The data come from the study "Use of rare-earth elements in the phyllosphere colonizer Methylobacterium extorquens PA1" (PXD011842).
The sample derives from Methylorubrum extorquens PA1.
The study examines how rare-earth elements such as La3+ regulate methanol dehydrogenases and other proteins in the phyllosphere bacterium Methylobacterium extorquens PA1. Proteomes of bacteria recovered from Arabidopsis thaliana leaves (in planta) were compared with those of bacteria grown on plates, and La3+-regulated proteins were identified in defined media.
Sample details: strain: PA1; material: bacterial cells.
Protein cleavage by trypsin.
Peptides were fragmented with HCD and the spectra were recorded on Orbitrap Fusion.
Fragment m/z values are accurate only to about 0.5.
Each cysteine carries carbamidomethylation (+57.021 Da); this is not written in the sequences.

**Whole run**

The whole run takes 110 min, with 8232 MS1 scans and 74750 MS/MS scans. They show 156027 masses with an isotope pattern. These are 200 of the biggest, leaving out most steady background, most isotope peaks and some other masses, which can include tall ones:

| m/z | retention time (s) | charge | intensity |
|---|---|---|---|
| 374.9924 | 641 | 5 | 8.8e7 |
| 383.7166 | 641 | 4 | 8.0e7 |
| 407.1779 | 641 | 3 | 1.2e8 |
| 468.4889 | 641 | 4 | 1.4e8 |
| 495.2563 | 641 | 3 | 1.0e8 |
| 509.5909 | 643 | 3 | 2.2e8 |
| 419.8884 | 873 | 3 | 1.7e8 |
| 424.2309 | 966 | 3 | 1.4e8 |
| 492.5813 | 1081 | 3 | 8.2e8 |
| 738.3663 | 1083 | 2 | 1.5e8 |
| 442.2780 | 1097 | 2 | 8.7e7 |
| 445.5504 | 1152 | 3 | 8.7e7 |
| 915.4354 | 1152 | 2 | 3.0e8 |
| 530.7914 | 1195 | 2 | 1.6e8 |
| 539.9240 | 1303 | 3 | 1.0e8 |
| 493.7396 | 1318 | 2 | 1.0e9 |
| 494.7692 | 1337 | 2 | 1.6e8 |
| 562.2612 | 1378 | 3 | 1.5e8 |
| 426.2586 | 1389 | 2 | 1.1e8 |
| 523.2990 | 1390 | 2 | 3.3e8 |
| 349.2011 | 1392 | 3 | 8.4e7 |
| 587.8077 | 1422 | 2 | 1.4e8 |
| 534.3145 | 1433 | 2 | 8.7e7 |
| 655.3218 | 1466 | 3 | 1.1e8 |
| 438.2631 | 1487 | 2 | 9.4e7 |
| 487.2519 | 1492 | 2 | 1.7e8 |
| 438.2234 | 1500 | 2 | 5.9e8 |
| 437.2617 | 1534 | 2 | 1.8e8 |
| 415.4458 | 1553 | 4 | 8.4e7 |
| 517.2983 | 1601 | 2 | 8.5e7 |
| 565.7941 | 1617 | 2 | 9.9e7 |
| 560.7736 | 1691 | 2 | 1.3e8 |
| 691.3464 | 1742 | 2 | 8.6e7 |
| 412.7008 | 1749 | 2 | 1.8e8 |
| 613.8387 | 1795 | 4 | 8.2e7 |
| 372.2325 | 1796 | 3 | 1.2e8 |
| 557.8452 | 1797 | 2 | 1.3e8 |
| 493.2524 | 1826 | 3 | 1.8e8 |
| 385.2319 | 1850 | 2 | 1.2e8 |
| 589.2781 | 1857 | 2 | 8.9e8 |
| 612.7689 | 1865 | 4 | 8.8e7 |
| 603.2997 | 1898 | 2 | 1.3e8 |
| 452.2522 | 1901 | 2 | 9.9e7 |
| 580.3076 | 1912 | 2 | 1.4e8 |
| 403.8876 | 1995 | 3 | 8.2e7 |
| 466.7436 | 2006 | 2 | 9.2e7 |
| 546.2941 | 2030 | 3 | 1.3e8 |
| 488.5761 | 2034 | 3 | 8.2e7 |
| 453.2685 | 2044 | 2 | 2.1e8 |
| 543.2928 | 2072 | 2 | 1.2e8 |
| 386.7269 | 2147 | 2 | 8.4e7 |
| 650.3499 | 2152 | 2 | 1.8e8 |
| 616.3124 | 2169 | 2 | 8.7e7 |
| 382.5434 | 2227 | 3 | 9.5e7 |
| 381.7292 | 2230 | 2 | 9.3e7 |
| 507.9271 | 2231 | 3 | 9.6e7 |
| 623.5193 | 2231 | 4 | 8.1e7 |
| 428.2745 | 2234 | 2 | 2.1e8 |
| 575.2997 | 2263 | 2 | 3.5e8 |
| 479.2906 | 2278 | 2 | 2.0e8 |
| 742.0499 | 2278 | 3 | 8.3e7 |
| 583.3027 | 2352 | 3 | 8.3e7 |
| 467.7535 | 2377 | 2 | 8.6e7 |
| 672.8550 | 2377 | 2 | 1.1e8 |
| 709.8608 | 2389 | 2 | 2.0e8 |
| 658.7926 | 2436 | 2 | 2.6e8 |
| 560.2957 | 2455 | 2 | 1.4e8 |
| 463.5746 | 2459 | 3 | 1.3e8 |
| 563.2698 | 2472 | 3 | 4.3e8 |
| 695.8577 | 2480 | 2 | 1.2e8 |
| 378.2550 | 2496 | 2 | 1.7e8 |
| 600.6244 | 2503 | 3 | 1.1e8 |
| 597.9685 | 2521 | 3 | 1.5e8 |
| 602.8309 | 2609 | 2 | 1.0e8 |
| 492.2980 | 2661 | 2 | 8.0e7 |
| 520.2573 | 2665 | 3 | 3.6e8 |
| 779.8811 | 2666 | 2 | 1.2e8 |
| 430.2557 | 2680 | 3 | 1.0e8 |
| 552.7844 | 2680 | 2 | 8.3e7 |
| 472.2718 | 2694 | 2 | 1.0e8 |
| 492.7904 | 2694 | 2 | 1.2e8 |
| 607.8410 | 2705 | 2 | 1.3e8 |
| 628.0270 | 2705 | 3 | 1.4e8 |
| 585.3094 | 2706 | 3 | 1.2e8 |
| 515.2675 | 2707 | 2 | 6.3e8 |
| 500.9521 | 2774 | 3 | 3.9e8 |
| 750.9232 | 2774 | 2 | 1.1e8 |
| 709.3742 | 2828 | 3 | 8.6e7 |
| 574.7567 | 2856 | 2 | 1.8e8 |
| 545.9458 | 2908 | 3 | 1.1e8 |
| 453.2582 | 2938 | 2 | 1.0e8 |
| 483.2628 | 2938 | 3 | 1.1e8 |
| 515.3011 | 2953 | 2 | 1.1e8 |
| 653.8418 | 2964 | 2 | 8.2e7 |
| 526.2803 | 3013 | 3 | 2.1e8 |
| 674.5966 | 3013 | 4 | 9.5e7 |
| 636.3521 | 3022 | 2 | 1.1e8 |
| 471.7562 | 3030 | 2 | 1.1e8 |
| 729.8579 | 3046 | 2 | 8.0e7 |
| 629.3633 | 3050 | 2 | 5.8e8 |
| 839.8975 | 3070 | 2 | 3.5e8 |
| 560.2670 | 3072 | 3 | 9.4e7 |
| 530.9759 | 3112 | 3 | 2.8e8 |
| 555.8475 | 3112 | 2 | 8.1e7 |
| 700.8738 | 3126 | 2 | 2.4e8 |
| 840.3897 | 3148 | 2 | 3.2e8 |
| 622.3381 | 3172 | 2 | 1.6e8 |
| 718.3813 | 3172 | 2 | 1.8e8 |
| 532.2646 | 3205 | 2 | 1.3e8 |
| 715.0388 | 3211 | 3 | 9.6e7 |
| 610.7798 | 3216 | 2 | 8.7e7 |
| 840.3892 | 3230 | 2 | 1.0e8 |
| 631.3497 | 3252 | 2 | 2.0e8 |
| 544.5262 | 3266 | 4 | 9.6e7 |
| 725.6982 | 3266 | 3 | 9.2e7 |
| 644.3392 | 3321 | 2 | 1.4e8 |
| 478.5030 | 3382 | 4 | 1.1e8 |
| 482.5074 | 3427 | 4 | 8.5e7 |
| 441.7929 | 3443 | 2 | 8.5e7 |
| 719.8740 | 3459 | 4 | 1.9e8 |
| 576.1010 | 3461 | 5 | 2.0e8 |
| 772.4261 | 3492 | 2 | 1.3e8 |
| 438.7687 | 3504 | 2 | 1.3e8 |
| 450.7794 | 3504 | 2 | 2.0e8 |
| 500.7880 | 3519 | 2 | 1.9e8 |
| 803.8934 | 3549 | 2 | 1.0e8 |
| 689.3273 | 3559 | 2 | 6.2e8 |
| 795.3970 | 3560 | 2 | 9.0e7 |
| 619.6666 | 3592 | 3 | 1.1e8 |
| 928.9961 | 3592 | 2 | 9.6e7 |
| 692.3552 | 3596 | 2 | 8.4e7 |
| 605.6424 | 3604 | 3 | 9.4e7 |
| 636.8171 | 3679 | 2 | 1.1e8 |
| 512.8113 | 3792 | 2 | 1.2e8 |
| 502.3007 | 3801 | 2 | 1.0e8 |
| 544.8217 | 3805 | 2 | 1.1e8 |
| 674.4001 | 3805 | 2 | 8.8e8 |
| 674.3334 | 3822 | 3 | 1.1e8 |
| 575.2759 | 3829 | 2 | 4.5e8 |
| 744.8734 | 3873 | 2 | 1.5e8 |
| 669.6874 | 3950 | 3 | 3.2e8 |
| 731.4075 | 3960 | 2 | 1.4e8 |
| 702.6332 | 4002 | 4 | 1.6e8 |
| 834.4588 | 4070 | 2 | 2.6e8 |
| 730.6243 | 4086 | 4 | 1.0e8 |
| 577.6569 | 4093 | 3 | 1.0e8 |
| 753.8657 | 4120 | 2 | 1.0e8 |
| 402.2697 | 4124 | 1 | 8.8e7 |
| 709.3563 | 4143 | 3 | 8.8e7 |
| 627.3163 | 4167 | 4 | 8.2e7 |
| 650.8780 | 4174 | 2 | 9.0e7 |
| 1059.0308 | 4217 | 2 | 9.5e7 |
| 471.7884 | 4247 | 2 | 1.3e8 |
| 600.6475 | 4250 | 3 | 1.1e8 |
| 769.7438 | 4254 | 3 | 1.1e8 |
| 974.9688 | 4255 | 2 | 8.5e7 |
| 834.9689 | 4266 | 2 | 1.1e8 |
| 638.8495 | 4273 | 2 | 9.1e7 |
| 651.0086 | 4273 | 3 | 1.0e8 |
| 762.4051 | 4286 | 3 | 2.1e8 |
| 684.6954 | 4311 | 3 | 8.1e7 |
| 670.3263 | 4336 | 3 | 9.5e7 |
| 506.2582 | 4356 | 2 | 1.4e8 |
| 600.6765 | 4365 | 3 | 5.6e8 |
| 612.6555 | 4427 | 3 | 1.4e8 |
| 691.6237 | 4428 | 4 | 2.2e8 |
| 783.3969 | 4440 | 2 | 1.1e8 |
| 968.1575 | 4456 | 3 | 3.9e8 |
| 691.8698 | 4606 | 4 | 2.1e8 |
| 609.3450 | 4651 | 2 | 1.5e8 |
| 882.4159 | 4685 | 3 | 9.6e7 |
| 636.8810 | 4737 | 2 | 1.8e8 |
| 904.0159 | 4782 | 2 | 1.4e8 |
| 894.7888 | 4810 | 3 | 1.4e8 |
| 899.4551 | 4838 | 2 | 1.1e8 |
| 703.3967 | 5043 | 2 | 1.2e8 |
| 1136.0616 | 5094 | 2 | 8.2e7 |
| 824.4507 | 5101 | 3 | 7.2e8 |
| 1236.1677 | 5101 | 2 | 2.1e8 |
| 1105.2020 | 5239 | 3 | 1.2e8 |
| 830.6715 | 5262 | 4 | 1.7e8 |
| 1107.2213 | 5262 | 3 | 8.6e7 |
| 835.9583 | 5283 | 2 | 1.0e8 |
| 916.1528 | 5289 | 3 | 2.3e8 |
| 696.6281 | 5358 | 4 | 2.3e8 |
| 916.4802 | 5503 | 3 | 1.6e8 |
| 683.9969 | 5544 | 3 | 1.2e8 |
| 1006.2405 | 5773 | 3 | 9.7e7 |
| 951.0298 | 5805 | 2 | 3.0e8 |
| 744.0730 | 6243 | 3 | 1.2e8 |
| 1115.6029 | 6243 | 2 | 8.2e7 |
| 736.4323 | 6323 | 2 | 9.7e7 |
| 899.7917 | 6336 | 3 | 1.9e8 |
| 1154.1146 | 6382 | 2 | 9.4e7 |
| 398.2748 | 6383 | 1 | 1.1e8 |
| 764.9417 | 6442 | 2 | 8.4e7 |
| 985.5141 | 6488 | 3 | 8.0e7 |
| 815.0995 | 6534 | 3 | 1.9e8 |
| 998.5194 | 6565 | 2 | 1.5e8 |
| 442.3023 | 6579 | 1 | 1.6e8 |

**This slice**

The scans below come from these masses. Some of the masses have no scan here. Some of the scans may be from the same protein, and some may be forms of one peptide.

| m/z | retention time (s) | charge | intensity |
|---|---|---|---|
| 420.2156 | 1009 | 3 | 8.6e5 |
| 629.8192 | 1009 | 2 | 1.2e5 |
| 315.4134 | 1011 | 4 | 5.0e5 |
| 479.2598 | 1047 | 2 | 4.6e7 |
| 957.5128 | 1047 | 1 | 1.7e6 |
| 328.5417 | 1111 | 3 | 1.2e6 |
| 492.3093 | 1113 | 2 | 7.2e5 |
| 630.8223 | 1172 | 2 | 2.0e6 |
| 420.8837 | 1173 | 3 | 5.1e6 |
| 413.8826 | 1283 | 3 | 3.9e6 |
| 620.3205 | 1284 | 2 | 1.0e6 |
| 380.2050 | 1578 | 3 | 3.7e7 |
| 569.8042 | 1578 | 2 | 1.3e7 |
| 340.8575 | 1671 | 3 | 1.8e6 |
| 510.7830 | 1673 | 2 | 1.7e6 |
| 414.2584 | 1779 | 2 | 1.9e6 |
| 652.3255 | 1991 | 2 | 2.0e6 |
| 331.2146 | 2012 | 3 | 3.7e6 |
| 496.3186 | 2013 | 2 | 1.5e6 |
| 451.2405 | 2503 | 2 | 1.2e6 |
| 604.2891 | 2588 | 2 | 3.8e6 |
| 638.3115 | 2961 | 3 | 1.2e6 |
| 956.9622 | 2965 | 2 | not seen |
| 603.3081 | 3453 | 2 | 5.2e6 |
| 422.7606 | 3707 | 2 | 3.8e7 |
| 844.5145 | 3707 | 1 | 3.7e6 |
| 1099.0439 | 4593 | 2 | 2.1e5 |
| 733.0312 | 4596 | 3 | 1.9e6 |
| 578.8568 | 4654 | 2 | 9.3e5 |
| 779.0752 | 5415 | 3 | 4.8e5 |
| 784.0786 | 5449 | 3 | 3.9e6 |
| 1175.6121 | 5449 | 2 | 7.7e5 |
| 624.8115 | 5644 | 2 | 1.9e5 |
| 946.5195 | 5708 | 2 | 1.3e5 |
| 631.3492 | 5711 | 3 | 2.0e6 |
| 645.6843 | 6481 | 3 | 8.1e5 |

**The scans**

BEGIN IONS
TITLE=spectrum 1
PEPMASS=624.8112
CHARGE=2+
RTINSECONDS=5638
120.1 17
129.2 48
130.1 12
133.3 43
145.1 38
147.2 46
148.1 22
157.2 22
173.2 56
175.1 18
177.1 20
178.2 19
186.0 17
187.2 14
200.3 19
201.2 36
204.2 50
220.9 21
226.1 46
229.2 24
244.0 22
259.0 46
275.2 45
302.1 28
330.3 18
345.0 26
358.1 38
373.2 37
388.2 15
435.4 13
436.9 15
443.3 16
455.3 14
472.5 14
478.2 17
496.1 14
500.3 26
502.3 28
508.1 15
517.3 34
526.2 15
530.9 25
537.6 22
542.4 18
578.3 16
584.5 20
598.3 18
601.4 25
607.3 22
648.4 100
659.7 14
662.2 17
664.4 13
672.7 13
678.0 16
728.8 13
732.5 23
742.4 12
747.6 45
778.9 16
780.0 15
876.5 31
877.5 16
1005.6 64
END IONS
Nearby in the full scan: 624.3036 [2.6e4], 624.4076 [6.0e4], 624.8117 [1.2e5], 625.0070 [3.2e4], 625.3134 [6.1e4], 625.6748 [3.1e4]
Peak annotations: 129.2 [y1-18], 145.1 [b1], 147.2 [y1], 204.2 [y2], 226.1 [b2-18], 275.2 [y3], 373.2 [b3], 388.2 [y4], 502.3 [b4], 517.3 [y5], 601.4 [b5], 648.4 [y6], 732.5 [b6], 747.6 [y7], 876.5 [y8], 877.5 [y8 iso1], 1005.6 [y9]
Possible peptides:
1. [+43.0058]-TVEEVMELAGK [probable, 90%]
Source protein: Urease subunit gamma (KEC54_07345, A0AAX3WIN9, Methylorubrum extorquens)

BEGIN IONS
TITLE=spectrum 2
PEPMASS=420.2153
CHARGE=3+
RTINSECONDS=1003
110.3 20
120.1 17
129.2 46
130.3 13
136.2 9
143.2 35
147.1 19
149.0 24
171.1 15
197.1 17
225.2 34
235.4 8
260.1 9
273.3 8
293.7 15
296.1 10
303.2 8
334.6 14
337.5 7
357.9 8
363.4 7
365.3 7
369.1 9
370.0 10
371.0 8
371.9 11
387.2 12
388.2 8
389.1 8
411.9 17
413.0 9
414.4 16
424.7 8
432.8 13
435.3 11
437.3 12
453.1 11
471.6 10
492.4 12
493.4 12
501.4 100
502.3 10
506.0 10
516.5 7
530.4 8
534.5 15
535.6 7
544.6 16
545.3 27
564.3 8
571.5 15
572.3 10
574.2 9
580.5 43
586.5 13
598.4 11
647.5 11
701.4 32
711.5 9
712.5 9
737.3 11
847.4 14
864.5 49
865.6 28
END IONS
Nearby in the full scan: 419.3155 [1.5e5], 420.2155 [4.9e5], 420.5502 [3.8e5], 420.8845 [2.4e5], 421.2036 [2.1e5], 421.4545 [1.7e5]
Peak annotations: 136.2 [immonium Y], 143.2 [a2], 147.1 [y1], 171.1 [b2], 293.7 [y4^2], 414.4 [prec-18^3], 432.8 [y6^2], 501.4 [y7^2], 580.5 [y9^2], 586.5 [y4], 701.4 [y5], 847.4 [y6-17], 864.5 [y6], 865.6 [y6 iso1]
Possible peptides:
1. VASHYDRPWK [confident, 99%]
Source protein: Cobalamin biosynthesis protein CobW (cobW, A0A2N9AV09, Methylorubrum extorquens)

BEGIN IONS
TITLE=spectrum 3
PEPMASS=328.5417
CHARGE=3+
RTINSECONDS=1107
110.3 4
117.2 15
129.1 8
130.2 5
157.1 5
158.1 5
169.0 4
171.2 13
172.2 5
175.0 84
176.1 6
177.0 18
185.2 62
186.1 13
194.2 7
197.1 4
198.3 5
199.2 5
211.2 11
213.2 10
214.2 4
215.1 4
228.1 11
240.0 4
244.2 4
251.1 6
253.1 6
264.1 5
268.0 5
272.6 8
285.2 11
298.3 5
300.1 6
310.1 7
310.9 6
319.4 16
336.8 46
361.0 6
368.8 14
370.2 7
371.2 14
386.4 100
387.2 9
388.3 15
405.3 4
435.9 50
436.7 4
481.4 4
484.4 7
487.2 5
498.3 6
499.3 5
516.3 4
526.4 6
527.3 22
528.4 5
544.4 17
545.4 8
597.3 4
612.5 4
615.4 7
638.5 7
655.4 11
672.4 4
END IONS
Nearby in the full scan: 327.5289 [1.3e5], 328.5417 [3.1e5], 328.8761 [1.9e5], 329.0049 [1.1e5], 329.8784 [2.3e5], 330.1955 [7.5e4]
Peak annotations: 175.0 [y1], 185.2 [a2], 213.2 [b2], 336.8 [y6^2], 371.2 [y3-17], 386.4 [y7^2], 388.3 [y3], 435.9 [y8^2], 487.2 [y4], 527.3 [y5-17], 528.4 [y5-17 iso1], 544.4 [y5], 545.4 [y5 iso1], 672.4 [y6]
Possible peptides:
1. LVVQGVGRR [confident, 99%]
Source protein: Cobalamin biosynthesis protein CobW (cobW, A0A2N9AV09, Methylorubrum extorquens)

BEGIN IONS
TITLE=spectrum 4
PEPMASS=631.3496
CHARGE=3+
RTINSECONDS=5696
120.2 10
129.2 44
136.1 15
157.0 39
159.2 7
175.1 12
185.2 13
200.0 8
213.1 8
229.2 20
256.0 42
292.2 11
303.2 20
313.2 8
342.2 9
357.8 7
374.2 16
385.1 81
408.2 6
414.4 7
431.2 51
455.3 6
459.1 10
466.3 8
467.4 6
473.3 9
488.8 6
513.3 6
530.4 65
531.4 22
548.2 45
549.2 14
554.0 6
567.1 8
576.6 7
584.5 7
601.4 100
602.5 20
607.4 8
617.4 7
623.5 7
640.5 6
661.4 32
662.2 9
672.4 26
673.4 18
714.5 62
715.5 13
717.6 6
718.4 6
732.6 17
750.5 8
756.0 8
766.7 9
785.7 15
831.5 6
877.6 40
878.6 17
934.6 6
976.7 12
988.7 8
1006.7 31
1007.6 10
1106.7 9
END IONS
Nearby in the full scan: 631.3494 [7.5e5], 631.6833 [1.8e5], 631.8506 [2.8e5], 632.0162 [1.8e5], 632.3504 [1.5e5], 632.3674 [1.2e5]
Peak annotations: 136.1 [immonium Y], 175.1 [y1], 213.1 [b2-18], 303.2 [y2], 374.2 [y3], 455.3 [y4-18], 459.1 [y8^2], 473.3 [y4], 488.8 [b8^2], 584.5 [y5-17], 601.4 [y5], 602.5 [y5 iso1], 672.4 [y6], 831.5 [y14^2], 976.7 [b8]
Possible peptides:
1. ETDKLLIYMLAQVAQR [confident, 99%]
Source protein: Urease subunit gamma (KEC54_07345, A0AAX3WIN9, Methylorubrum extorquens)

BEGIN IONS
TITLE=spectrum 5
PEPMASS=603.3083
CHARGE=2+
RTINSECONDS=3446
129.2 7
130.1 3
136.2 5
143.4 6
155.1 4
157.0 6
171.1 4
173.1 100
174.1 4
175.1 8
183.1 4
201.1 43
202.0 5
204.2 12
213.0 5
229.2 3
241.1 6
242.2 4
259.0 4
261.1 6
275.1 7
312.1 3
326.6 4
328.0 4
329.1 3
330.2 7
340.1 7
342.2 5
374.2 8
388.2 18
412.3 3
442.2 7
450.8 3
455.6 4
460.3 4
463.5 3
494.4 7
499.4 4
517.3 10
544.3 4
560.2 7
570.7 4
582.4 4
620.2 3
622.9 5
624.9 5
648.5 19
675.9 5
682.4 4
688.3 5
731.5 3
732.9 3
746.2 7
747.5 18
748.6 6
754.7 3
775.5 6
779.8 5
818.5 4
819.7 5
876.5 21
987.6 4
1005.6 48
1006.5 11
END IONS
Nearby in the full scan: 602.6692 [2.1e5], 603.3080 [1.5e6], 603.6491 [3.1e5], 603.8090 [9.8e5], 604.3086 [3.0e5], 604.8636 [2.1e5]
Compared with scan 1, this peptide measures about 43.01 Da lighter. The peaks in common include scan 1's y2, y3, y4, y5, y6, y7, y8 and y9. Moved by the same mass: that scan's b3 to 330.2.
Peak annotations: 129.2 [y1-18], 173.1 [a2], 183.1 [b2-18], 201.1 [b2], 204.2 [y2], 275.1 [y3], 312.1 [b3-18], 330.2 [b3], 374.2 [y7^2], 388.2 [y4], 499.4 [y5-18], 517.3 [y5], 648.5 [y6], 747.5 [y7], 748.6 [y7 iso1], 818.5 [b7], 876.5 [y8], 987.6 [y9-18], 1005.6 [y9], 1006.5 [y9 iso1]
Possible peptides:
1. TVEEVMELAGK [confident, 99%]
Source protein: Urease subunit gamma (KEC54_07345, A0AAX3WIN9, Methylorubrum extorquens)

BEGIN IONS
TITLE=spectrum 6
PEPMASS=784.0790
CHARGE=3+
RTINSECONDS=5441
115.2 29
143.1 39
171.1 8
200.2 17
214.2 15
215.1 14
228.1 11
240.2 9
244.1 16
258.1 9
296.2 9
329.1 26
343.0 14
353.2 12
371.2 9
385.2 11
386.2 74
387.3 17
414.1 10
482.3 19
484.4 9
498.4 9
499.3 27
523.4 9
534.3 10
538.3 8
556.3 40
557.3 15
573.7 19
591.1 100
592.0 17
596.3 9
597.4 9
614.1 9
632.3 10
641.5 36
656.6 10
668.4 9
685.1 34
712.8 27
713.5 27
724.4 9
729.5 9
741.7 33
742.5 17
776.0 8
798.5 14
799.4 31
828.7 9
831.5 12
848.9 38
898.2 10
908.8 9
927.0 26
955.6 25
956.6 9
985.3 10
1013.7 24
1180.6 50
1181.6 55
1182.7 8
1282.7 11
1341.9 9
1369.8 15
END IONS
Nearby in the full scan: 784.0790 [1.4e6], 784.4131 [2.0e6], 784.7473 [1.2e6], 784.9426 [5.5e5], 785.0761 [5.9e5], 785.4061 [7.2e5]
Peak annotations: 115.2 [a1], 143.1 [b1], 214.2 [b2], 329.1 [b3], 386.2 [b4], 387.3 [b4 iso1], 482.3 [y4], 499.3 [b5], 538.3 [b6-18], 556.3 [b6], 557.3 [b6 iso1], 591.1 [y11^2], 641.5 [y12^2], 668.4 [y6], 685.1 [y13^2], 741.7 [y14^2], 799.4 [y7], 848.9 [y16^2], 898.2 [y17^2], 955.6 [y9], 956.6 [y9 iso1], 1180.6 [y11]
Possible peptides:
1. [+43.0058]-VADGLGVTIISTPQGVMADHVAR [probable, 90%]
Source protein: Small ribosomal subunit protein uS8 (rpsH, A0A1S1PAI5, Methylorubrum extorquens)

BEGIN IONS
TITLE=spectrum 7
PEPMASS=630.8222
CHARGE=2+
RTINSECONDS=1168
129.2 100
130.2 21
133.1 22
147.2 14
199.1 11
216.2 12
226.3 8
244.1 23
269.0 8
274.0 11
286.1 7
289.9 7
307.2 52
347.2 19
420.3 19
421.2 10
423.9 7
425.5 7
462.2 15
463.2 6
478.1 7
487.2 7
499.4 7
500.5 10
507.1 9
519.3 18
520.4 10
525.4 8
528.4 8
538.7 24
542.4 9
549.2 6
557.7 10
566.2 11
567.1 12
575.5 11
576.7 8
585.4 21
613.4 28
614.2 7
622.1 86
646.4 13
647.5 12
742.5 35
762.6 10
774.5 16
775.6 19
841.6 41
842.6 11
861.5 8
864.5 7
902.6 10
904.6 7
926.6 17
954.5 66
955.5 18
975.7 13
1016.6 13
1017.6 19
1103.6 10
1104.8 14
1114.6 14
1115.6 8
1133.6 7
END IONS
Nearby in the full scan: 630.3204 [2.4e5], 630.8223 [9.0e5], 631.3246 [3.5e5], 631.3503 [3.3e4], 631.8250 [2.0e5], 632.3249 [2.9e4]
Peak annotations: 129.2 [y1-18], 147.2 [y1], 269.0 [b2-17], 286.1 [b2], 307.2 [y2], 420.3 [y3], 478.1 [b9^2], 499.4 [b4], 519.3 [y4], 585.4 [a6], 613.4 [b6], 622.1 [prec-18^2], 742.5 [b7], 841.6 [b8], 842.6 [b8 iso1], 861.5 [y8], 954.5 [b9], 955.5 [b9 iso1], 975.7 [y9], 1114.6 [b10], 1115.6 [b10 iso1]
Possible peptides:
1. ERNVGGEVLCK [confident, 99%]
Source protein: Small ribosomal subunit protein uS8 (rpsH, A0A1S1PAI5, Methylorubrum extorquens)

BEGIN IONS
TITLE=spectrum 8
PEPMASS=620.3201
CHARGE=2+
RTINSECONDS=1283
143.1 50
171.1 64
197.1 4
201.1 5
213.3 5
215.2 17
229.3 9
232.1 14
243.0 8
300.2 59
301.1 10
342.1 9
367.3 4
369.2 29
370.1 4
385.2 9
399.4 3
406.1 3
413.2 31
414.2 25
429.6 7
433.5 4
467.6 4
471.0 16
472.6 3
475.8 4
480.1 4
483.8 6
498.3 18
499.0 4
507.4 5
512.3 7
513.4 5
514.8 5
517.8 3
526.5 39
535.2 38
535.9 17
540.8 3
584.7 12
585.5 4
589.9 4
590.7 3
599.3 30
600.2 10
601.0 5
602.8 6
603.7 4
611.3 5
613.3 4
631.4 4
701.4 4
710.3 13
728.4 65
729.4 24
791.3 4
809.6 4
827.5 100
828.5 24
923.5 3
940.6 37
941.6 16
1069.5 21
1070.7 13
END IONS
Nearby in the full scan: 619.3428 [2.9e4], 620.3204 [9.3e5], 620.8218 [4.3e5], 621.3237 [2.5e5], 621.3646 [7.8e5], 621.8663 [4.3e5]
Peak annotations: 143.1 [a2], 171.1 [b2], 232.1 [y2], 300.2 [b3], 369.2 [y3], 370.1 [y3 iso1], 385.2 [a4], 413.2 [b4], 471.0 [y8^2], 498.3 [y4], 512.3 [b5], 526.5 [y9-18^2], 535.2 [y9^2], 584.7 [y10^2], 599.3 [y5], 600.2 [y5 iso1], 611.3 [prec-18^2], 710.3 [y6-18], 728.4 [y6], 729.4 [y6 iso1], 827.5 [y7], 828.5 [y7 iso1], 923.5 [y8-17], 940.6 [y8], 941.6 [y8 iso1], 1069.5 [y9], 1070.7 [y9 iso1]
Possible peptides:
1. AVEIVETEHGR [confident, 99%]
Source protein: Cobalamin biosynthesis protein CobW (cobW, A0A2N9AV09, Methylorubrum extorquens)

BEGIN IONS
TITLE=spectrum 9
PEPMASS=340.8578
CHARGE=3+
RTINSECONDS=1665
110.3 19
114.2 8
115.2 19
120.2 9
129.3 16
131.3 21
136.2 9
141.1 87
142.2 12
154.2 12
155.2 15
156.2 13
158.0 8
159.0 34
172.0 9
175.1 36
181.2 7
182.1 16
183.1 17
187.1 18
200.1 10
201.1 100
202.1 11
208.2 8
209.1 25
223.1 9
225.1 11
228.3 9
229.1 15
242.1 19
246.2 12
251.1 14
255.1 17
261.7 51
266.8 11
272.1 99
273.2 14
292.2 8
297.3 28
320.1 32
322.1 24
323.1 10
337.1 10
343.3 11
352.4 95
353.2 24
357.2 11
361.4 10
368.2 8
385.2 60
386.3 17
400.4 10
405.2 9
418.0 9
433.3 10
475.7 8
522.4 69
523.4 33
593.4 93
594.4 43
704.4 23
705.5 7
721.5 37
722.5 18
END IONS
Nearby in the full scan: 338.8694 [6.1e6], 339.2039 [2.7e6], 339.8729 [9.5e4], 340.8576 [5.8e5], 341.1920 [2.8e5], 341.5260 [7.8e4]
Peak annotations: 159.0 [a2], 175.1 [y1], 187.1 [b2], 261.7 [y4^2], 272.1 [y2 or a3], 297.3 [y5^2], 361.4 [y6^2], 385.2 [y3], 386.3 [y3 iso1], 418.0 [y7^2], 475.7 [y8^2], 522.4 [y4], 593.4 [y5], 594.4 [y5 iso1], 721.5 [y6], 722.5 [y6 iso1]
Possible peptides:
1. ADIQAHLPR [confident, 99%]
Source protein: Cobalamin biosynthesis protein CobW (cobW, A0A2N9AV09, Methylorubrum extorquens)

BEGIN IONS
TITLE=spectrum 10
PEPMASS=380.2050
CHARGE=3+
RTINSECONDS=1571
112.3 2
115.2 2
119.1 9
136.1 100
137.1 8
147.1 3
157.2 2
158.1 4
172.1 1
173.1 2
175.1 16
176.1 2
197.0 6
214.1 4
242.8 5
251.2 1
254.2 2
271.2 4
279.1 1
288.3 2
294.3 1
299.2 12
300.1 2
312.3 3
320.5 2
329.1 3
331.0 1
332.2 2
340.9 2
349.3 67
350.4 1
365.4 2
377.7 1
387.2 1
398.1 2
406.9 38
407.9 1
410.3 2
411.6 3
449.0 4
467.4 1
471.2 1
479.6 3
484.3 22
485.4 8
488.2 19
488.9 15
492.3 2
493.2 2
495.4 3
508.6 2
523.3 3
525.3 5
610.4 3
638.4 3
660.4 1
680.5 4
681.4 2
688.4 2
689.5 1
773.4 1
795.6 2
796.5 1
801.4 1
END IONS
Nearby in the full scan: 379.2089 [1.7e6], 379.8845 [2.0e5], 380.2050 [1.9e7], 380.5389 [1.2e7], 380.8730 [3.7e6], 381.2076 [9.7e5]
Peak annotations: 136.1 [immonium Y], 158.1 [y1-17], 175.1 [y1], 242.8 [y4^2], 271.2 [y2-17], 299.2 [a2], 349.3 [y6^2], 406.9 [y7^2], 484.3 [y4], 485.4 [y4 iso1], 488.2 [y8^2]
Possible peptides:
1. YYDGRPVIR [confident, 99%]
Source protein: Small ribosomal subunit protein uS8 (rpsH, A0A1S1PAI5, Methylorubrum extorquens)

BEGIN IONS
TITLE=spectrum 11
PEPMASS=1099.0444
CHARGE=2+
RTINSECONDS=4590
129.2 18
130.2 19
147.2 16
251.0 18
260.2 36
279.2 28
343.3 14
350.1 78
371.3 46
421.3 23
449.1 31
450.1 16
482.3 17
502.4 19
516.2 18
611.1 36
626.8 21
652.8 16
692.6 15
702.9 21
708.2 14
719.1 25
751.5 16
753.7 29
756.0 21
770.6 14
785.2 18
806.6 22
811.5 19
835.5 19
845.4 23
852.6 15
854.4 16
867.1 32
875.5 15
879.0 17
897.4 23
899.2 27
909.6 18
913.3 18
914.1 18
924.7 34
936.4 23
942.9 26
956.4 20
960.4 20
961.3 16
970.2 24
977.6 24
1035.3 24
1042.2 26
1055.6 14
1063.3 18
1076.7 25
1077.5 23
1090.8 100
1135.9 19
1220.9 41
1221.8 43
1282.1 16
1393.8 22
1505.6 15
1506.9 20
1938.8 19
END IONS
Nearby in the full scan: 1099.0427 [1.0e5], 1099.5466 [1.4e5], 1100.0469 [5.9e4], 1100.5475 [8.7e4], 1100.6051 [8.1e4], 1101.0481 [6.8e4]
Peak annotations: 129.2 [y1-18], 130.2 [y1-17], 147.2 [y1], 251.0 [a2], 260.2 [y2], 279.2 [b2], 350.1 [b3], 371.3 [y3-18], 421.3 [a4], 449.1 [b4], 502.4 [y4], 611.1 [y10^2], 753.7 [y13^2], 845.4 [b8-17], 924.7 [y16^2], 960.4 [b9-17 or y17^2], 977.6 [b9], 1220.9 [y10], 1505.6 [y13]
Possible peptides:
1. DYAVQDLGN[+0.9840]GRTEFQIELK [probable, 85%]
Source protein: Small ribosomal subunit protein uS8 (rpsH, A0A1S1PAI5, Methylorubrum extorquens)

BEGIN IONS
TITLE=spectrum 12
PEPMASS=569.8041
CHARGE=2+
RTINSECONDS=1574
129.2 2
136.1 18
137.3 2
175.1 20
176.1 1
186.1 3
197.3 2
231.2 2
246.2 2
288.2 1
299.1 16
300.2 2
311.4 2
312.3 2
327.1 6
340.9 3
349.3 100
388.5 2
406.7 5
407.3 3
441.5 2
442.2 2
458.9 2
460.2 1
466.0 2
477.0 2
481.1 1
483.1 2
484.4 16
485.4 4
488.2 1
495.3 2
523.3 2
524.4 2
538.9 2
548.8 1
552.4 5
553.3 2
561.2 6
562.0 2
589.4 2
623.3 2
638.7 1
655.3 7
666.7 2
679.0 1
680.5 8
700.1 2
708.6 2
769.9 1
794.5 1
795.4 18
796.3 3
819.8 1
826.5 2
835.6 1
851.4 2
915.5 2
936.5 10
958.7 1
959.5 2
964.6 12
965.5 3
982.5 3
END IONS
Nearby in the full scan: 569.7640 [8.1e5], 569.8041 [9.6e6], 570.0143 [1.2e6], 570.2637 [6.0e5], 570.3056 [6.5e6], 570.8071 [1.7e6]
Same neutral mass as scan 10, in a different charge state and at about the same time. The peaks in common include that scan's y1, y4, y6^2 and y7^2.
Peak annotations: 175.1 [y1], 299.1 [a2], 327.1 [b2], 349.3 [y6^2], 406.7 [y7^2], 442.2 [b3], 484.4 [y4], 485.4 [y4 iso1], 655.3 [b5], 680.5 [y6-17], 795.4 [y7-17], 796.3 [y7-17 iso1], 936.5 [a8], 964.6 [b8], 965.5 [b8 iso1]
Possible peptides:
1. YYDGRPVIR [confident, 99%]
Source protein: Small ribosomal subunit protein uS8 (rpsH, A0A1S1PAI5, Methylorubrum extorquens)

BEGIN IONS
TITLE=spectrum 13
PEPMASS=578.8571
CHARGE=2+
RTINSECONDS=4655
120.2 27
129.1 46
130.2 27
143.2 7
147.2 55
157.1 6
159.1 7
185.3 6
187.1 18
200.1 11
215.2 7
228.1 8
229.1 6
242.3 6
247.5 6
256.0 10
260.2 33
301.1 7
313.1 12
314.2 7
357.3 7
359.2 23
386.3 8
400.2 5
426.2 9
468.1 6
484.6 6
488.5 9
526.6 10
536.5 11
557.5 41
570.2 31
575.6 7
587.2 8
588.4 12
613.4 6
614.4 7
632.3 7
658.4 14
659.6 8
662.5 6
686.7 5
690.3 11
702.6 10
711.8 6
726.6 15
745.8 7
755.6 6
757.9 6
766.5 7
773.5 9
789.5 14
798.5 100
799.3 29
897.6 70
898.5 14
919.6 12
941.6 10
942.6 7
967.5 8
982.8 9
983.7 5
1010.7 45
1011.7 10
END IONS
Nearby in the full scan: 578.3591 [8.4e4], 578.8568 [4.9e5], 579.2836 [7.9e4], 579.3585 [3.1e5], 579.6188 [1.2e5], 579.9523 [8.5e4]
Peak annotations: 129.1 [a1], 147.2 [y1], 157.1 [b1], 242.3 [y2-18], 260.2 [y2], 313.1 [b2], 359.2 [y3], 755.6 [y7-18], 773.5 [y7], 798.5 [b7], 799.3 [b7 iso1], 897.6 [b8], 898.5 [b8 iso1], 1010.7 [b9], 1011.7 [b9 iso1]
Possible peptides:
1. [+43.0058]-LRASVLDVLK [possible, 55%]
Source protein: Small ribosomal subunit protein uS8 (rpsH, A0A1S1PAI5, Methylorubrum extorquens), if the peptide is right

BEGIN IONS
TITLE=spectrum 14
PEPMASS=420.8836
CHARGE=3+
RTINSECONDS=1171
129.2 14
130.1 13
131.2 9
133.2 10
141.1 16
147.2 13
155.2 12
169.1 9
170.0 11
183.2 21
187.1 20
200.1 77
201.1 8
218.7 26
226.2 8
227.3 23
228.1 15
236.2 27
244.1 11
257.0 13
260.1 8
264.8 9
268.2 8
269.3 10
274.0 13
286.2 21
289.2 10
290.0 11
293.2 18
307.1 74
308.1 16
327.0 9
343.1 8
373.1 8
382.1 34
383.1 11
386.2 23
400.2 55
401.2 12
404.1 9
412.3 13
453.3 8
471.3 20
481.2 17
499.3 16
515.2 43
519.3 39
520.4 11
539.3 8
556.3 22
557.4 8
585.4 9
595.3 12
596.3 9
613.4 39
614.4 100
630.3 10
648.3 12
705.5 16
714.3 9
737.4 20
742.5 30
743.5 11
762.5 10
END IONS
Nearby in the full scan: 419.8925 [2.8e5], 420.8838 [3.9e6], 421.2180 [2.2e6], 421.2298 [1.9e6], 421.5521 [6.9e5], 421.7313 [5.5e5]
Same neutral mass as scan 7, at another charge and at about the same time. The peaks in common include that scan's b2, b4, b6, y1, y2 and y4.
Peak annotations: 147.2 [y1], 286.2 [b2], 307.1 [y2], 382.1 [y7^2 or b3-18], 400.2 [b3], 401.2 [b3 iso1], 471.3 [a4], 481.2 [b4-18], 499.3 [b4], 519.3 [y4], 520.4 [y4 iso1], 539.3 [b5-17], 556.3 [b5], 595.3 [b6-18], 613.4 [b6], 648.3 [y5], 762.5 [y7]
Possible peptides:
1. ERNVGGEVLCK [confident, 99%]
Source protein: Small ribosomal subunit protein uS8 (rpsH, A0A1S1PAI5, Methylorubrum extorquens)

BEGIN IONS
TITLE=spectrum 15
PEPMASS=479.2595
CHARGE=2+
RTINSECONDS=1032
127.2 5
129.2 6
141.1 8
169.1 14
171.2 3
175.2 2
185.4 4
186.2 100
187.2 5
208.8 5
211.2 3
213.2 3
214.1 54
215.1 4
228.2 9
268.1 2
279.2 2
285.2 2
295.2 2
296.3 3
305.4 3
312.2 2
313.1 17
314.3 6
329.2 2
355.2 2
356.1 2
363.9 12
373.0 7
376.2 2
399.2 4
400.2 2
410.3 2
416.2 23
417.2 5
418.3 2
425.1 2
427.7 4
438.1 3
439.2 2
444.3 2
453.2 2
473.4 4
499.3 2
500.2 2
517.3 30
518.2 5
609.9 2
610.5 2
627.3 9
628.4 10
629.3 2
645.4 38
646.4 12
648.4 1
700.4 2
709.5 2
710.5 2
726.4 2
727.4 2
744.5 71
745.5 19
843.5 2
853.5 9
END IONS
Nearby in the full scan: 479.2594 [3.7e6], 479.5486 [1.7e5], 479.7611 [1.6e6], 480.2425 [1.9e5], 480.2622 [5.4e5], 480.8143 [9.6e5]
Peak annotations: 186.2 [a2], 208.8 [y4^2], 214.1 [b2], 296.3 [b3-17], 313.1 [b3], 363.9 [y7-18^2], 399.2 [y4-17], 400.2 [y4-17 iso1], 416.2 [y4], 417.2 [y4 iso1], 517.3 [y5], 518.2 [y5 iso1], 627.3 [y6-18], 628.4 [y6-17], 629.3 [y6-17 iso1], 645.4 [y6], 646.4 [y6 iso1], 727.4 [y7-17], 744.5 [y7], 745.5 [y7 iso1]
Possible peptides:
1. NVVQTPGSR [confident, 99%]
Source protein: Small ribosomal subunit protein uS8 (rpsH, A0A1S1PAI5, Methylorubrum extorquens)

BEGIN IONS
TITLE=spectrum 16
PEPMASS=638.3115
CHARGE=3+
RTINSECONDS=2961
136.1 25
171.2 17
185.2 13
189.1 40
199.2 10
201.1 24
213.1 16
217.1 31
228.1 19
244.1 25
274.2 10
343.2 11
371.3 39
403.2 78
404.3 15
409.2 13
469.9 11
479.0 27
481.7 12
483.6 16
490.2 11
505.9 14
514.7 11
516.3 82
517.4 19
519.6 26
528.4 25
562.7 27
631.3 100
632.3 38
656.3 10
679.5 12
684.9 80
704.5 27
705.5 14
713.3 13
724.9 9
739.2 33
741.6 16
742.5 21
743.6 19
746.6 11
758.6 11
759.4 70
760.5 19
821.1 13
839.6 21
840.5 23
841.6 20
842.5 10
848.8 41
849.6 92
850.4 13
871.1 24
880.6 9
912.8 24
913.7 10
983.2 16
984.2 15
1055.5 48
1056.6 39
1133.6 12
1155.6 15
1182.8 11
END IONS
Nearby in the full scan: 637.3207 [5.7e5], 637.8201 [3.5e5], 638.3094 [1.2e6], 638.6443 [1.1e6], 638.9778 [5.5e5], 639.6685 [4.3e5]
Peak annotations: 136.1 [immonium Y], 189.1 [a2], 199.2 [b2-18], 217.1 [b2], 274.2 [b3], 403.2 [y4], 404.3 [y4 iso1], 409.2 [a4], 516.3 [y5], 517.4 [y5 iso1], 528.4 [b9^2], 631.3 [y6], 632.3 [y6 iso1], 739.2 [y13^2], 759.4 [y7], 760.5 [y7 iso1], 848.8 [y15^2], 1055.5 [b9], 1056.6 [b9 iso1]
Possible peptides:
1. SEGYIRDYAVQDLGNGR [confident, 99%]
Source protein: Small ribosomal subunit protein uS8 (rpsH, A0A1S1PAI5, Methylorubrum extorquens)

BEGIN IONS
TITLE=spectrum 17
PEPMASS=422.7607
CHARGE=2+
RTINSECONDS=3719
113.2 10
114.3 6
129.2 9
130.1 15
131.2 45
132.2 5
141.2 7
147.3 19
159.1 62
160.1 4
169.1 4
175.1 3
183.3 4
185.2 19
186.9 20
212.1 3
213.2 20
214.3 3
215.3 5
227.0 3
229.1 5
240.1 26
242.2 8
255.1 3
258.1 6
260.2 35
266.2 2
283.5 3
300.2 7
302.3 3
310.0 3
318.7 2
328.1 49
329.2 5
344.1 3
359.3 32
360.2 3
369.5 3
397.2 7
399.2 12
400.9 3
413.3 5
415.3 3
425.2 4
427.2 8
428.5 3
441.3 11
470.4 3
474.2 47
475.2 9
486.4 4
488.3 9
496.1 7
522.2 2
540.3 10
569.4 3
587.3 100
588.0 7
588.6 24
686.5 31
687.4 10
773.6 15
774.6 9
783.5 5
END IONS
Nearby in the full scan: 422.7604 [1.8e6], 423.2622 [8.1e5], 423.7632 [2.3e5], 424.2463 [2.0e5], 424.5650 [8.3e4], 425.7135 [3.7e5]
Peak annotations: 129.2 [y1-18], 130.1 [y1-17], 131.2 [a2], 141.2 [b2-18], 147.3 [y1], 159.1 [b2], 240.1 [b3-18], 242.2 [y2-18], 258.1 [b3], 260.2 [y2], 359.3 [y3], 360.2 [y3 iso1], 474.2 [y4], 475.2 [y4 iso1], 486.4 [b5], 569.4 [y5-18], 587.3 [y5], 686.5 [y6], 687.4 [y6 iso1], 773.6 [y7], 774.6 [y7 iso1]
Possible peptides:
1. ASVLDVLK [confident, 99%]
Source protein: Small ribosomal subunit protein uS8 (rpsH, A0A1S1PAI5, Methylorubrum extorquens)

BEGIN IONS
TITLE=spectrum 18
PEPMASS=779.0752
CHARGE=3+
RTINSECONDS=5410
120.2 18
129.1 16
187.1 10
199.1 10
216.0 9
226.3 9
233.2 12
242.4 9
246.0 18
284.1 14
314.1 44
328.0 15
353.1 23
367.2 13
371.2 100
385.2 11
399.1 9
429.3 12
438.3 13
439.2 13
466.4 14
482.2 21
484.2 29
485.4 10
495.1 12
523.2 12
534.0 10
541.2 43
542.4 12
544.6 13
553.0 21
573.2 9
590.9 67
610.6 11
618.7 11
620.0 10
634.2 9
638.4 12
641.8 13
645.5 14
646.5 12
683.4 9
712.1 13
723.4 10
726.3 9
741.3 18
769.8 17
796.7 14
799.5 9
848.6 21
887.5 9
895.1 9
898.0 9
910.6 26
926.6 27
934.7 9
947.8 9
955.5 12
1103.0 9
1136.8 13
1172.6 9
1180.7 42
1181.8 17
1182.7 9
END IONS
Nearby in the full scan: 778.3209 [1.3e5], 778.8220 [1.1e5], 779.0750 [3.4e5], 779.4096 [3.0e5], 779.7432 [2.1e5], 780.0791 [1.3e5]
Relative to scan 6, this peptide measures about 15.01 Da lighter. Shared peaks include scan 6's y4, y7, y9, y11, y11^2, y12^2, y16^2 and y17^2. Shifted by that mass: that scan's b2 to 199.1, b3 to 314.1, b4 to 371.2, b5 to 484.2, b6 to 541.2.
Peak annotations: 199.1 [b2], 246.0 [y2], 314.1 [b3], 353.1 [b4-18], 371.2 [b4], 482.2 [y4], 484.2 [b5], 485.4 [b5 iso1], 523.2 [b6-18], 541.2 [b6], 542.4 [b6 iso1], 590.9 [y11^2], 641.8 [y12^2], 723.4 [b8-18], 741.3 [b8 or y14^2], 799.5 [y7], 848.6 [y16^2], 898.0 [y17^2], 926.6 [y18^2], 955.5 [y9], 1180.7 [y11], 1181.8 [y11 iso1]
Possible peptides:
1. [+27.9949]-VADGLGVTIISTPQGVMADHVAR [probable, 90%]
Source protein: Small ribosomal subunit protein uS8 (rpsH, A0A1S1PAI5, Methylorubrum extorquens)

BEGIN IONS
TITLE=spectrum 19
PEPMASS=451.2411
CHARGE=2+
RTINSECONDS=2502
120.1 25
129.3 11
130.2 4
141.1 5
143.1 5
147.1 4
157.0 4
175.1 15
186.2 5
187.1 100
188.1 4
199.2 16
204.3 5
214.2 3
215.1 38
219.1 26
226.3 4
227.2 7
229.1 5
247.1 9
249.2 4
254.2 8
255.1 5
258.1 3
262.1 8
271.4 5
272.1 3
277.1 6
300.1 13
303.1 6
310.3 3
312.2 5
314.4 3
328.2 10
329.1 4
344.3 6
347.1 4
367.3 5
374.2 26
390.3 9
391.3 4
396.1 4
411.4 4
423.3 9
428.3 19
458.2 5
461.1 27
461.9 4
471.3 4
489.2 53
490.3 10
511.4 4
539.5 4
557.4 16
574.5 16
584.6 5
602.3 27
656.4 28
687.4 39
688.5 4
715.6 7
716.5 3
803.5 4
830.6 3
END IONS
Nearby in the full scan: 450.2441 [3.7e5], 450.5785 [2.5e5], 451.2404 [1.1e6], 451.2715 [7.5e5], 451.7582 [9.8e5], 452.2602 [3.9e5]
Peak annotations: 175.1 [y1], 187.1 [b2], 214.2 [y2-18], 215.1 [y2-17], 300.1 [b3], 303.1 [y3], 374.2 [y4], 471.3 [y5-18], 489.2 [y5], 490.3 [y5 iso1], 602.3 [y6]
Possible peptides:
1. ADLLDAAGR [confident, 99%]
Source protein: Cobalamin biosynthesis protein CobW (cobW, A0A2N9AV09, Methylorubrum extorquens)

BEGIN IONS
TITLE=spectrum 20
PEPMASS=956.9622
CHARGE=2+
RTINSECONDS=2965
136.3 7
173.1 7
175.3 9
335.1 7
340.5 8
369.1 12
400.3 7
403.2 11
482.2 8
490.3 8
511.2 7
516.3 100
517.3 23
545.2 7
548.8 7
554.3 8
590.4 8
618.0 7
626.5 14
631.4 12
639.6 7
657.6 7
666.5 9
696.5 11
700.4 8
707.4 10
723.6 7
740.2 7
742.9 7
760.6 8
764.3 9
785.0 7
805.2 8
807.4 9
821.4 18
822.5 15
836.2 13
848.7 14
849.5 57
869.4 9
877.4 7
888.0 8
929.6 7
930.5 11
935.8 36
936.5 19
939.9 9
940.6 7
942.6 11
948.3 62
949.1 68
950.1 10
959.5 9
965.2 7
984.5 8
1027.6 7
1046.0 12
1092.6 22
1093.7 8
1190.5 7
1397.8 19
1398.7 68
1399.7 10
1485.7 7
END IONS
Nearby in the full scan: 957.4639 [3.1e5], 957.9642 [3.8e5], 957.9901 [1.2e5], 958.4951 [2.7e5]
Same neutral mass as scan 16, in a different charge state and at about the same time. Recurring here: that scan's y4, y5 and y6.
Peak annotations: 136.3 [immonium Y], 175.3 [y1], 403.2 [y4], 516.3 [y5], 517.3 [y5 iso1], 631.4 [y6], 821.4 [b7], 929.6 [y9], 948.3 [prec-18^2], 984.5 [b8], 1027.6 [a9], 1092.6 [y10], 1093.7 [y10 iso1], 1190.5 [y11-17]
Possible peptides:
1. SEGYIRDYAVQDLGNGR [probable, 90%]
Source protein: Small ribosomal subunit protein uS8 (rpsH, A0A1S1PAI5, Methylorubrum extorquens)

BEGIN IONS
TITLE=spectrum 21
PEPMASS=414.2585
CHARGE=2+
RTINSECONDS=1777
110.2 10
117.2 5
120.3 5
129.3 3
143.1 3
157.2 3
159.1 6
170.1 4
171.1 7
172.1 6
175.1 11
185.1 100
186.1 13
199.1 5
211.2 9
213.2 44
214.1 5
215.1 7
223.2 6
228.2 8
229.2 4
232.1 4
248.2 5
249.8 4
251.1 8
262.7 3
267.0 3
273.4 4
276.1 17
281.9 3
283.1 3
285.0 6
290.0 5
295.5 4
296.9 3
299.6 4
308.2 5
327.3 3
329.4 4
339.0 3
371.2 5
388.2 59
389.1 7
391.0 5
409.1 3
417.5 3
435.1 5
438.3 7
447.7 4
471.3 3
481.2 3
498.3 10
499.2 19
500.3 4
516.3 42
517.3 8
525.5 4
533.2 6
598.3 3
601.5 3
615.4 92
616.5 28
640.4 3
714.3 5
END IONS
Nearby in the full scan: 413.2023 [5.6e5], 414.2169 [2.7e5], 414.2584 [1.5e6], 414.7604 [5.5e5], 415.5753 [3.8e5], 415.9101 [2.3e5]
Against scan 3, the neutral mass is about 156.10 Da lighter. Shared peaks include scan 3's b2 and y1. Shifted by that mass: that scan's y3 to 232.1 (y2 here), y5 to 388.2 (y4 here), y6 to 516.3 (y5 here).
Peak annotations: 175.1 [y1], 185.1 [a2], 213.2 [b2], 232.1 [y2], 371.2 [y4-17], 388.2 [y4], 389.1 [y4 iso1], 498.3 [y5-18], 499.2 [y5-17], 500.3 [y5-17 iso1], 516.3 [y5], 517.3 [y5 iso1], 615.4 [y6], 616.5 [y6 iso1]
Possible peptides:
1. LVVQGVGR [confident, 99%]
Source protein: Cobalamin biosynthesis protein CobW (cobW, A0A2N9AV09, Methylorubrum extorquens)

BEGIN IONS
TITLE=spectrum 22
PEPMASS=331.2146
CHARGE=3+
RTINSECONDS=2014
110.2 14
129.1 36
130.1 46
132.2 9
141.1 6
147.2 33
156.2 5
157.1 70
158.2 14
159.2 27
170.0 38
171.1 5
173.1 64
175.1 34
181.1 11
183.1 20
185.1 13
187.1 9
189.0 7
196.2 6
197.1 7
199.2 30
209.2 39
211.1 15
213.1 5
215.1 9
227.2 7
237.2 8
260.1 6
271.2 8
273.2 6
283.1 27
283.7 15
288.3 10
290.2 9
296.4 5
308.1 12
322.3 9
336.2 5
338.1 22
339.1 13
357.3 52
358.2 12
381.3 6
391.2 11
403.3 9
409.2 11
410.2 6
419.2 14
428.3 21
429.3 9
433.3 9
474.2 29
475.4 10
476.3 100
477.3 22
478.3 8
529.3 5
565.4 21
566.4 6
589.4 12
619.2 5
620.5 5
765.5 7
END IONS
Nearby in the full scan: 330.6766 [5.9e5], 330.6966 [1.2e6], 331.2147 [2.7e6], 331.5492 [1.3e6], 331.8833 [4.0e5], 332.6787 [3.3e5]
Peak annotations: 110.2 [immonium H], 129.1 [y1-18], 147.2 [y1], 199.2 [a2], 209.2 [b2-18], 215.1 [y4^2], 227.2 [b2], 260.1 [y2], 283.1 [b5^2 or y5^2], 357.3 [y3], 358.2 [y3 iso1], 428.3 [y4], 429.3 [y4 iso1], 565.4 [y5], 566.4 [y5 iso1], 765.5 [y7]
Possible peptides:
1. LITVHAPIK [confident, 99%]
Source protein: Urease subunit gamma (KEC54_07345, A0AAX3WIN9, Methylorubrum extorquens)

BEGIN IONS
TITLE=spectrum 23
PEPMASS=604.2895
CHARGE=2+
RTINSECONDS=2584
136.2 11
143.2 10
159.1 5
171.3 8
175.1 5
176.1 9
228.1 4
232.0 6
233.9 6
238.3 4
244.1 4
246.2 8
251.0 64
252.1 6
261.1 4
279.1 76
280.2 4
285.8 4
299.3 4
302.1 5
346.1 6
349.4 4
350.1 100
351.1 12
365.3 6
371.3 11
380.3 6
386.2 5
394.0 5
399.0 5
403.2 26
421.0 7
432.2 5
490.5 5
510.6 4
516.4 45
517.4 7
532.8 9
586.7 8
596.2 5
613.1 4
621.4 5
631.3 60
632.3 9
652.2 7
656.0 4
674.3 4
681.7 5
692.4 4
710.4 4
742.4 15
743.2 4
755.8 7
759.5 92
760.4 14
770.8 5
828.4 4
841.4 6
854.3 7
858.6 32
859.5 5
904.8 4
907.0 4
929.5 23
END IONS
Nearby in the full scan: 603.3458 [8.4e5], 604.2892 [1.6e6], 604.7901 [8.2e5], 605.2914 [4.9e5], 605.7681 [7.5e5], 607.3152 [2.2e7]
Against scan 20, this peptide measures about 705.35 Da lighter. Recurring here: scan 20's y1, y4, y5, y6 and y9. Shifted by that mass: that scan's b8 to 279.1 (b2 here).
Peak annotations: 136.2 [immonium Y], 175.1 [y1], 251.0 [a2], 261.1 [b2-18], 279.1 [b2], 350.1 [b3], 351.1 [b3 iso1], 371.3 [y7-18^2], 386.2 [y4-17], 403.2 [y4], 516.4 [y5], 517.4 [y5 iso1], 631.3 [y6], 632.3 [y6 iso1], 674.3 [b6-18], 692.4 [b6], 742.4 [y7-17], 759.5 [y7], 760.4 [y7 iso1], 841.4 [y8-17], 858.6 [y8], 859.5 [y8 iso1], 929.5 [y9]
Possible peptides:
1. DYAVQDLGNGR [confident, 99%]
Source protein: Small ribosomal subunit protein uS8 (rpsH, A0A1S1PAI5, Methylorubrum extorquens)

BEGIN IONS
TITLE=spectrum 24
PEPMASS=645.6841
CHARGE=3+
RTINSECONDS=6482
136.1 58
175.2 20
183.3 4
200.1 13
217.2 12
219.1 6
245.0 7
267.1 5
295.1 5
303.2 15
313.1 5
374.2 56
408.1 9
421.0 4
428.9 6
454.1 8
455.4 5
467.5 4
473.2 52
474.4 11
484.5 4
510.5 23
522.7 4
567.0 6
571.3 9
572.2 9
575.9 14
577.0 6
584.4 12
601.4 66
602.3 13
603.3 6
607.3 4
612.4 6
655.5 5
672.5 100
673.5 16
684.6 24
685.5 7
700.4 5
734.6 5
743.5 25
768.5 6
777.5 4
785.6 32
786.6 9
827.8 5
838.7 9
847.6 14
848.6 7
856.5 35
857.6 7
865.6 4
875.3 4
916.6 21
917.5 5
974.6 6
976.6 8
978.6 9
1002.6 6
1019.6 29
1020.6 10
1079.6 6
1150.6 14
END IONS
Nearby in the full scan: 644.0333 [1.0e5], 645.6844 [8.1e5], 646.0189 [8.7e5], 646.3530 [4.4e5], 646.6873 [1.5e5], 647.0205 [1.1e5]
Peak annotations: -
Possible peptides: unknown

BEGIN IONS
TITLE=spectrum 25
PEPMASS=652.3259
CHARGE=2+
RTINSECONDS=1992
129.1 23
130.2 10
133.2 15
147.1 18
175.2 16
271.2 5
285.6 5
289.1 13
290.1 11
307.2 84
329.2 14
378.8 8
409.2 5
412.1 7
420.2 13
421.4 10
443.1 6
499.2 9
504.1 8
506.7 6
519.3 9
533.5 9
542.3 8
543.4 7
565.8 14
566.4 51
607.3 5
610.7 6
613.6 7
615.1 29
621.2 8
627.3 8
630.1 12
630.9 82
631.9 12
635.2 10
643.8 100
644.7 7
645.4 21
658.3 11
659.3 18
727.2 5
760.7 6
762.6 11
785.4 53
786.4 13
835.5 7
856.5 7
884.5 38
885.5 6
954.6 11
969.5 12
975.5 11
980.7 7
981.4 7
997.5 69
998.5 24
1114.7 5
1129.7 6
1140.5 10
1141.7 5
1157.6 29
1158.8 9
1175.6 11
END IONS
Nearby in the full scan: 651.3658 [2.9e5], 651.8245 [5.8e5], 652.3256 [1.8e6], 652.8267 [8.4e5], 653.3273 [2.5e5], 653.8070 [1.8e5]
Peak annotations: 129.1 [y1-18], 147.1 [y1], 289.1 [y2-18], 307.2 [y2], 329.2 [b2], 420.2 [y3], 443.1 [b3], 519.3 [y4], 542.3 [b4], 566.4 [y10^2], 643.8 [prec-18^2], 785.4 [b7], 786.4 [b7 iso1], 856.5 [a8], 884.5 [b8], 885.5 [b8 iso1], 969.5 [a9], 975.5 [y9], 997.5 [b9], 998.5 [b9 iso1], 1114.7 [y10-17], 1129.7 [a10], 1140.5 [b10-17], 1157.6 [b10], 1158.8 [b10 iso1]
Possible peptides:
1. [+43.0058]-ERNVGGEVLCK [possible, 40%]
Source protein: Small ribosomal subunit protein uS8 (rpsH, A0A1S1PAI5, Methylorubrum extorquens), if the peptide is right

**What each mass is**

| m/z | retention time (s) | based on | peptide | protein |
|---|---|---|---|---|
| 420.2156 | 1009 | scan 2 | VASHYDRPWK | cobW |
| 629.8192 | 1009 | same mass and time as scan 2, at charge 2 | VASHYDRPWK | cobW |
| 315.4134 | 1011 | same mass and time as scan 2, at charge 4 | VASHYDRPWK | cobW |
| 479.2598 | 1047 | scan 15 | NVVQTPGSR | rpsH |
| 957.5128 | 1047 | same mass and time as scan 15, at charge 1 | NVVQTPGSR | rpsH |
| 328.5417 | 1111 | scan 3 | LVVQGVGRR | cobW |
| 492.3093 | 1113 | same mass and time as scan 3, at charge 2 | LVVQGVGRR | cobW |
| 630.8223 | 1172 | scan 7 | ERNVGGEVLCK | rpsH |
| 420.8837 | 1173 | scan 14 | ERNVGGEVLCK | rpsH |
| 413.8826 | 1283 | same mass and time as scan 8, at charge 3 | AVEIVETEHGR | cobW |
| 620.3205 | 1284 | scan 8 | AVEIVETEHGR | cobW |
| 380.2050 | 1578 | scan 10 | YYDGRPVIR | rpsH |
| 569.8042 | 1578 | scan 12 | YYDGRPVIR | rpsH |
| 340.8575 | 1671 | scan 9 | ADIQAHLPR | cobW |
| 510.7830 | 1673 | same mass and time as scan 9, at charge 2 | ADIQAHLPR | cobW |
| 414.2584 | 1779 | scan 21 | LVVQGVGR | cobW |
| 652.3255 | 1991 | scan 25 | [+43.0058]-ERNVGGEVLCK (only a guess) | rpsH, if the peptide is right |
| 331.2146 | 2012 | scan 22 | LITVHAPIK | Urease subunit gamma (A0AAX3WIN9) |
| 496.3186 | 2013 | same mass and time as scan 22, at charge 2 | LITVHAPIK | Urease subunit gamma (A0AAX3WIN9) |
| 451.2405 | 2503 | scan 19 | ADLLDAAGR | cobW |
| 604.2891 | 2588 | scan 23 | DYAVQDLGNGR | rpsH |
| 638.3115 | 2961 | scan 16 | SEGYIRDYAVQDLGNGR | rpsH |
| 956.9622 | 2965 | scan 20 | SEGYIRDYAVQDLGNGR | rpsH |
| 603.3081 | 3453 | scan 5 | TVEEVMELAGK | Urease subunit gamma (A0AAX3WIN9) |
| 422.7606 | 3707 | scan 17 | ASVLDVLK | rpsH |
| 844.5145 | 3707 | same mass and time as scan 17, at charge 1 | ASVLDVLK | rpsH |
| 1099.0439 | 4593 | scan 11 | DYAVQDLGN[+0.9840]GRTEFQIELK | rpsH |
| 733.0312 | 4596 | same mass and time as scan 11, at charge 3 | DYAVQDLGN[+0.9840]GRTEFQIELK | rpsH |
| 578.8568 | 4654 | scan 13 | [+43.0058]-LRASVLDVLK (uncertain) | rpsH, if the peptide is right |
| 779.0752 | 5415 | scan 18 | [+27.9949]-VADGLGVTIISTPQGVMADHVAR | rpsH |
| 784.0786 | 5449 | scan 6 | [+43.0058]-VADGLGVTIISTPQGVMADHVAR | rpsH |
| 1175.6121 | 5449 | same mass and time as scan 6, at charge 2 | [+43.0058]-VADGLGVTIISTPQGVMADHVAR | rpsH |
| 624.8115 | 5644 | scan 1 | [+43.0058]-TVEEVMELAGK | Urease subunit gamma (A0AAX3WIN9) |
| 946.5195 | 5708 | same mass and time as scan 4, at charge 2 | ETDKLLIYMLAQVAQR | Urease subunit gamma (A0AAX3WIN9) |
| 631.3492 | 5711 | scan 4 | ETDKLLIYMLAQVAQR | Urease subunit gamma (A0AAX3WIN9) |
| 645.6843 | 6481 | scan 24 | not assigned | - |

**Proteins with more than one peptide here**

- Scans 1, 4, 5 and 22: 3 peptides of Urease subunit gamma (KEC54_07345, A0AAX3WIN9, Methylorubrum extorquens). These scans cover residues 7-22, 52-62 and 92-100 of its 100 residues.
- Scans 2, 3, 8, 9, 19 and 21: 6 peptides of Cobalamin biosynthesis protein CobW (cobW, A0A2N9AV09, Methylorubrum extorquens). These scans cover residues 186-194, 199-218 and 298-316 of its 344 residues.
- Scans 6, 7, 10, 11, 12, 14, 15, 16, 17, 18, 20 and 23: 8 peptides of Small ribosomal subunit protein uS8 (rpsH, A0A1S1PAI5, Methylorubrum extorquens). These scans cover residues 22-30, 33-74 and 96-129 of its 131 residues. Scans 13 and 25 may belong here too.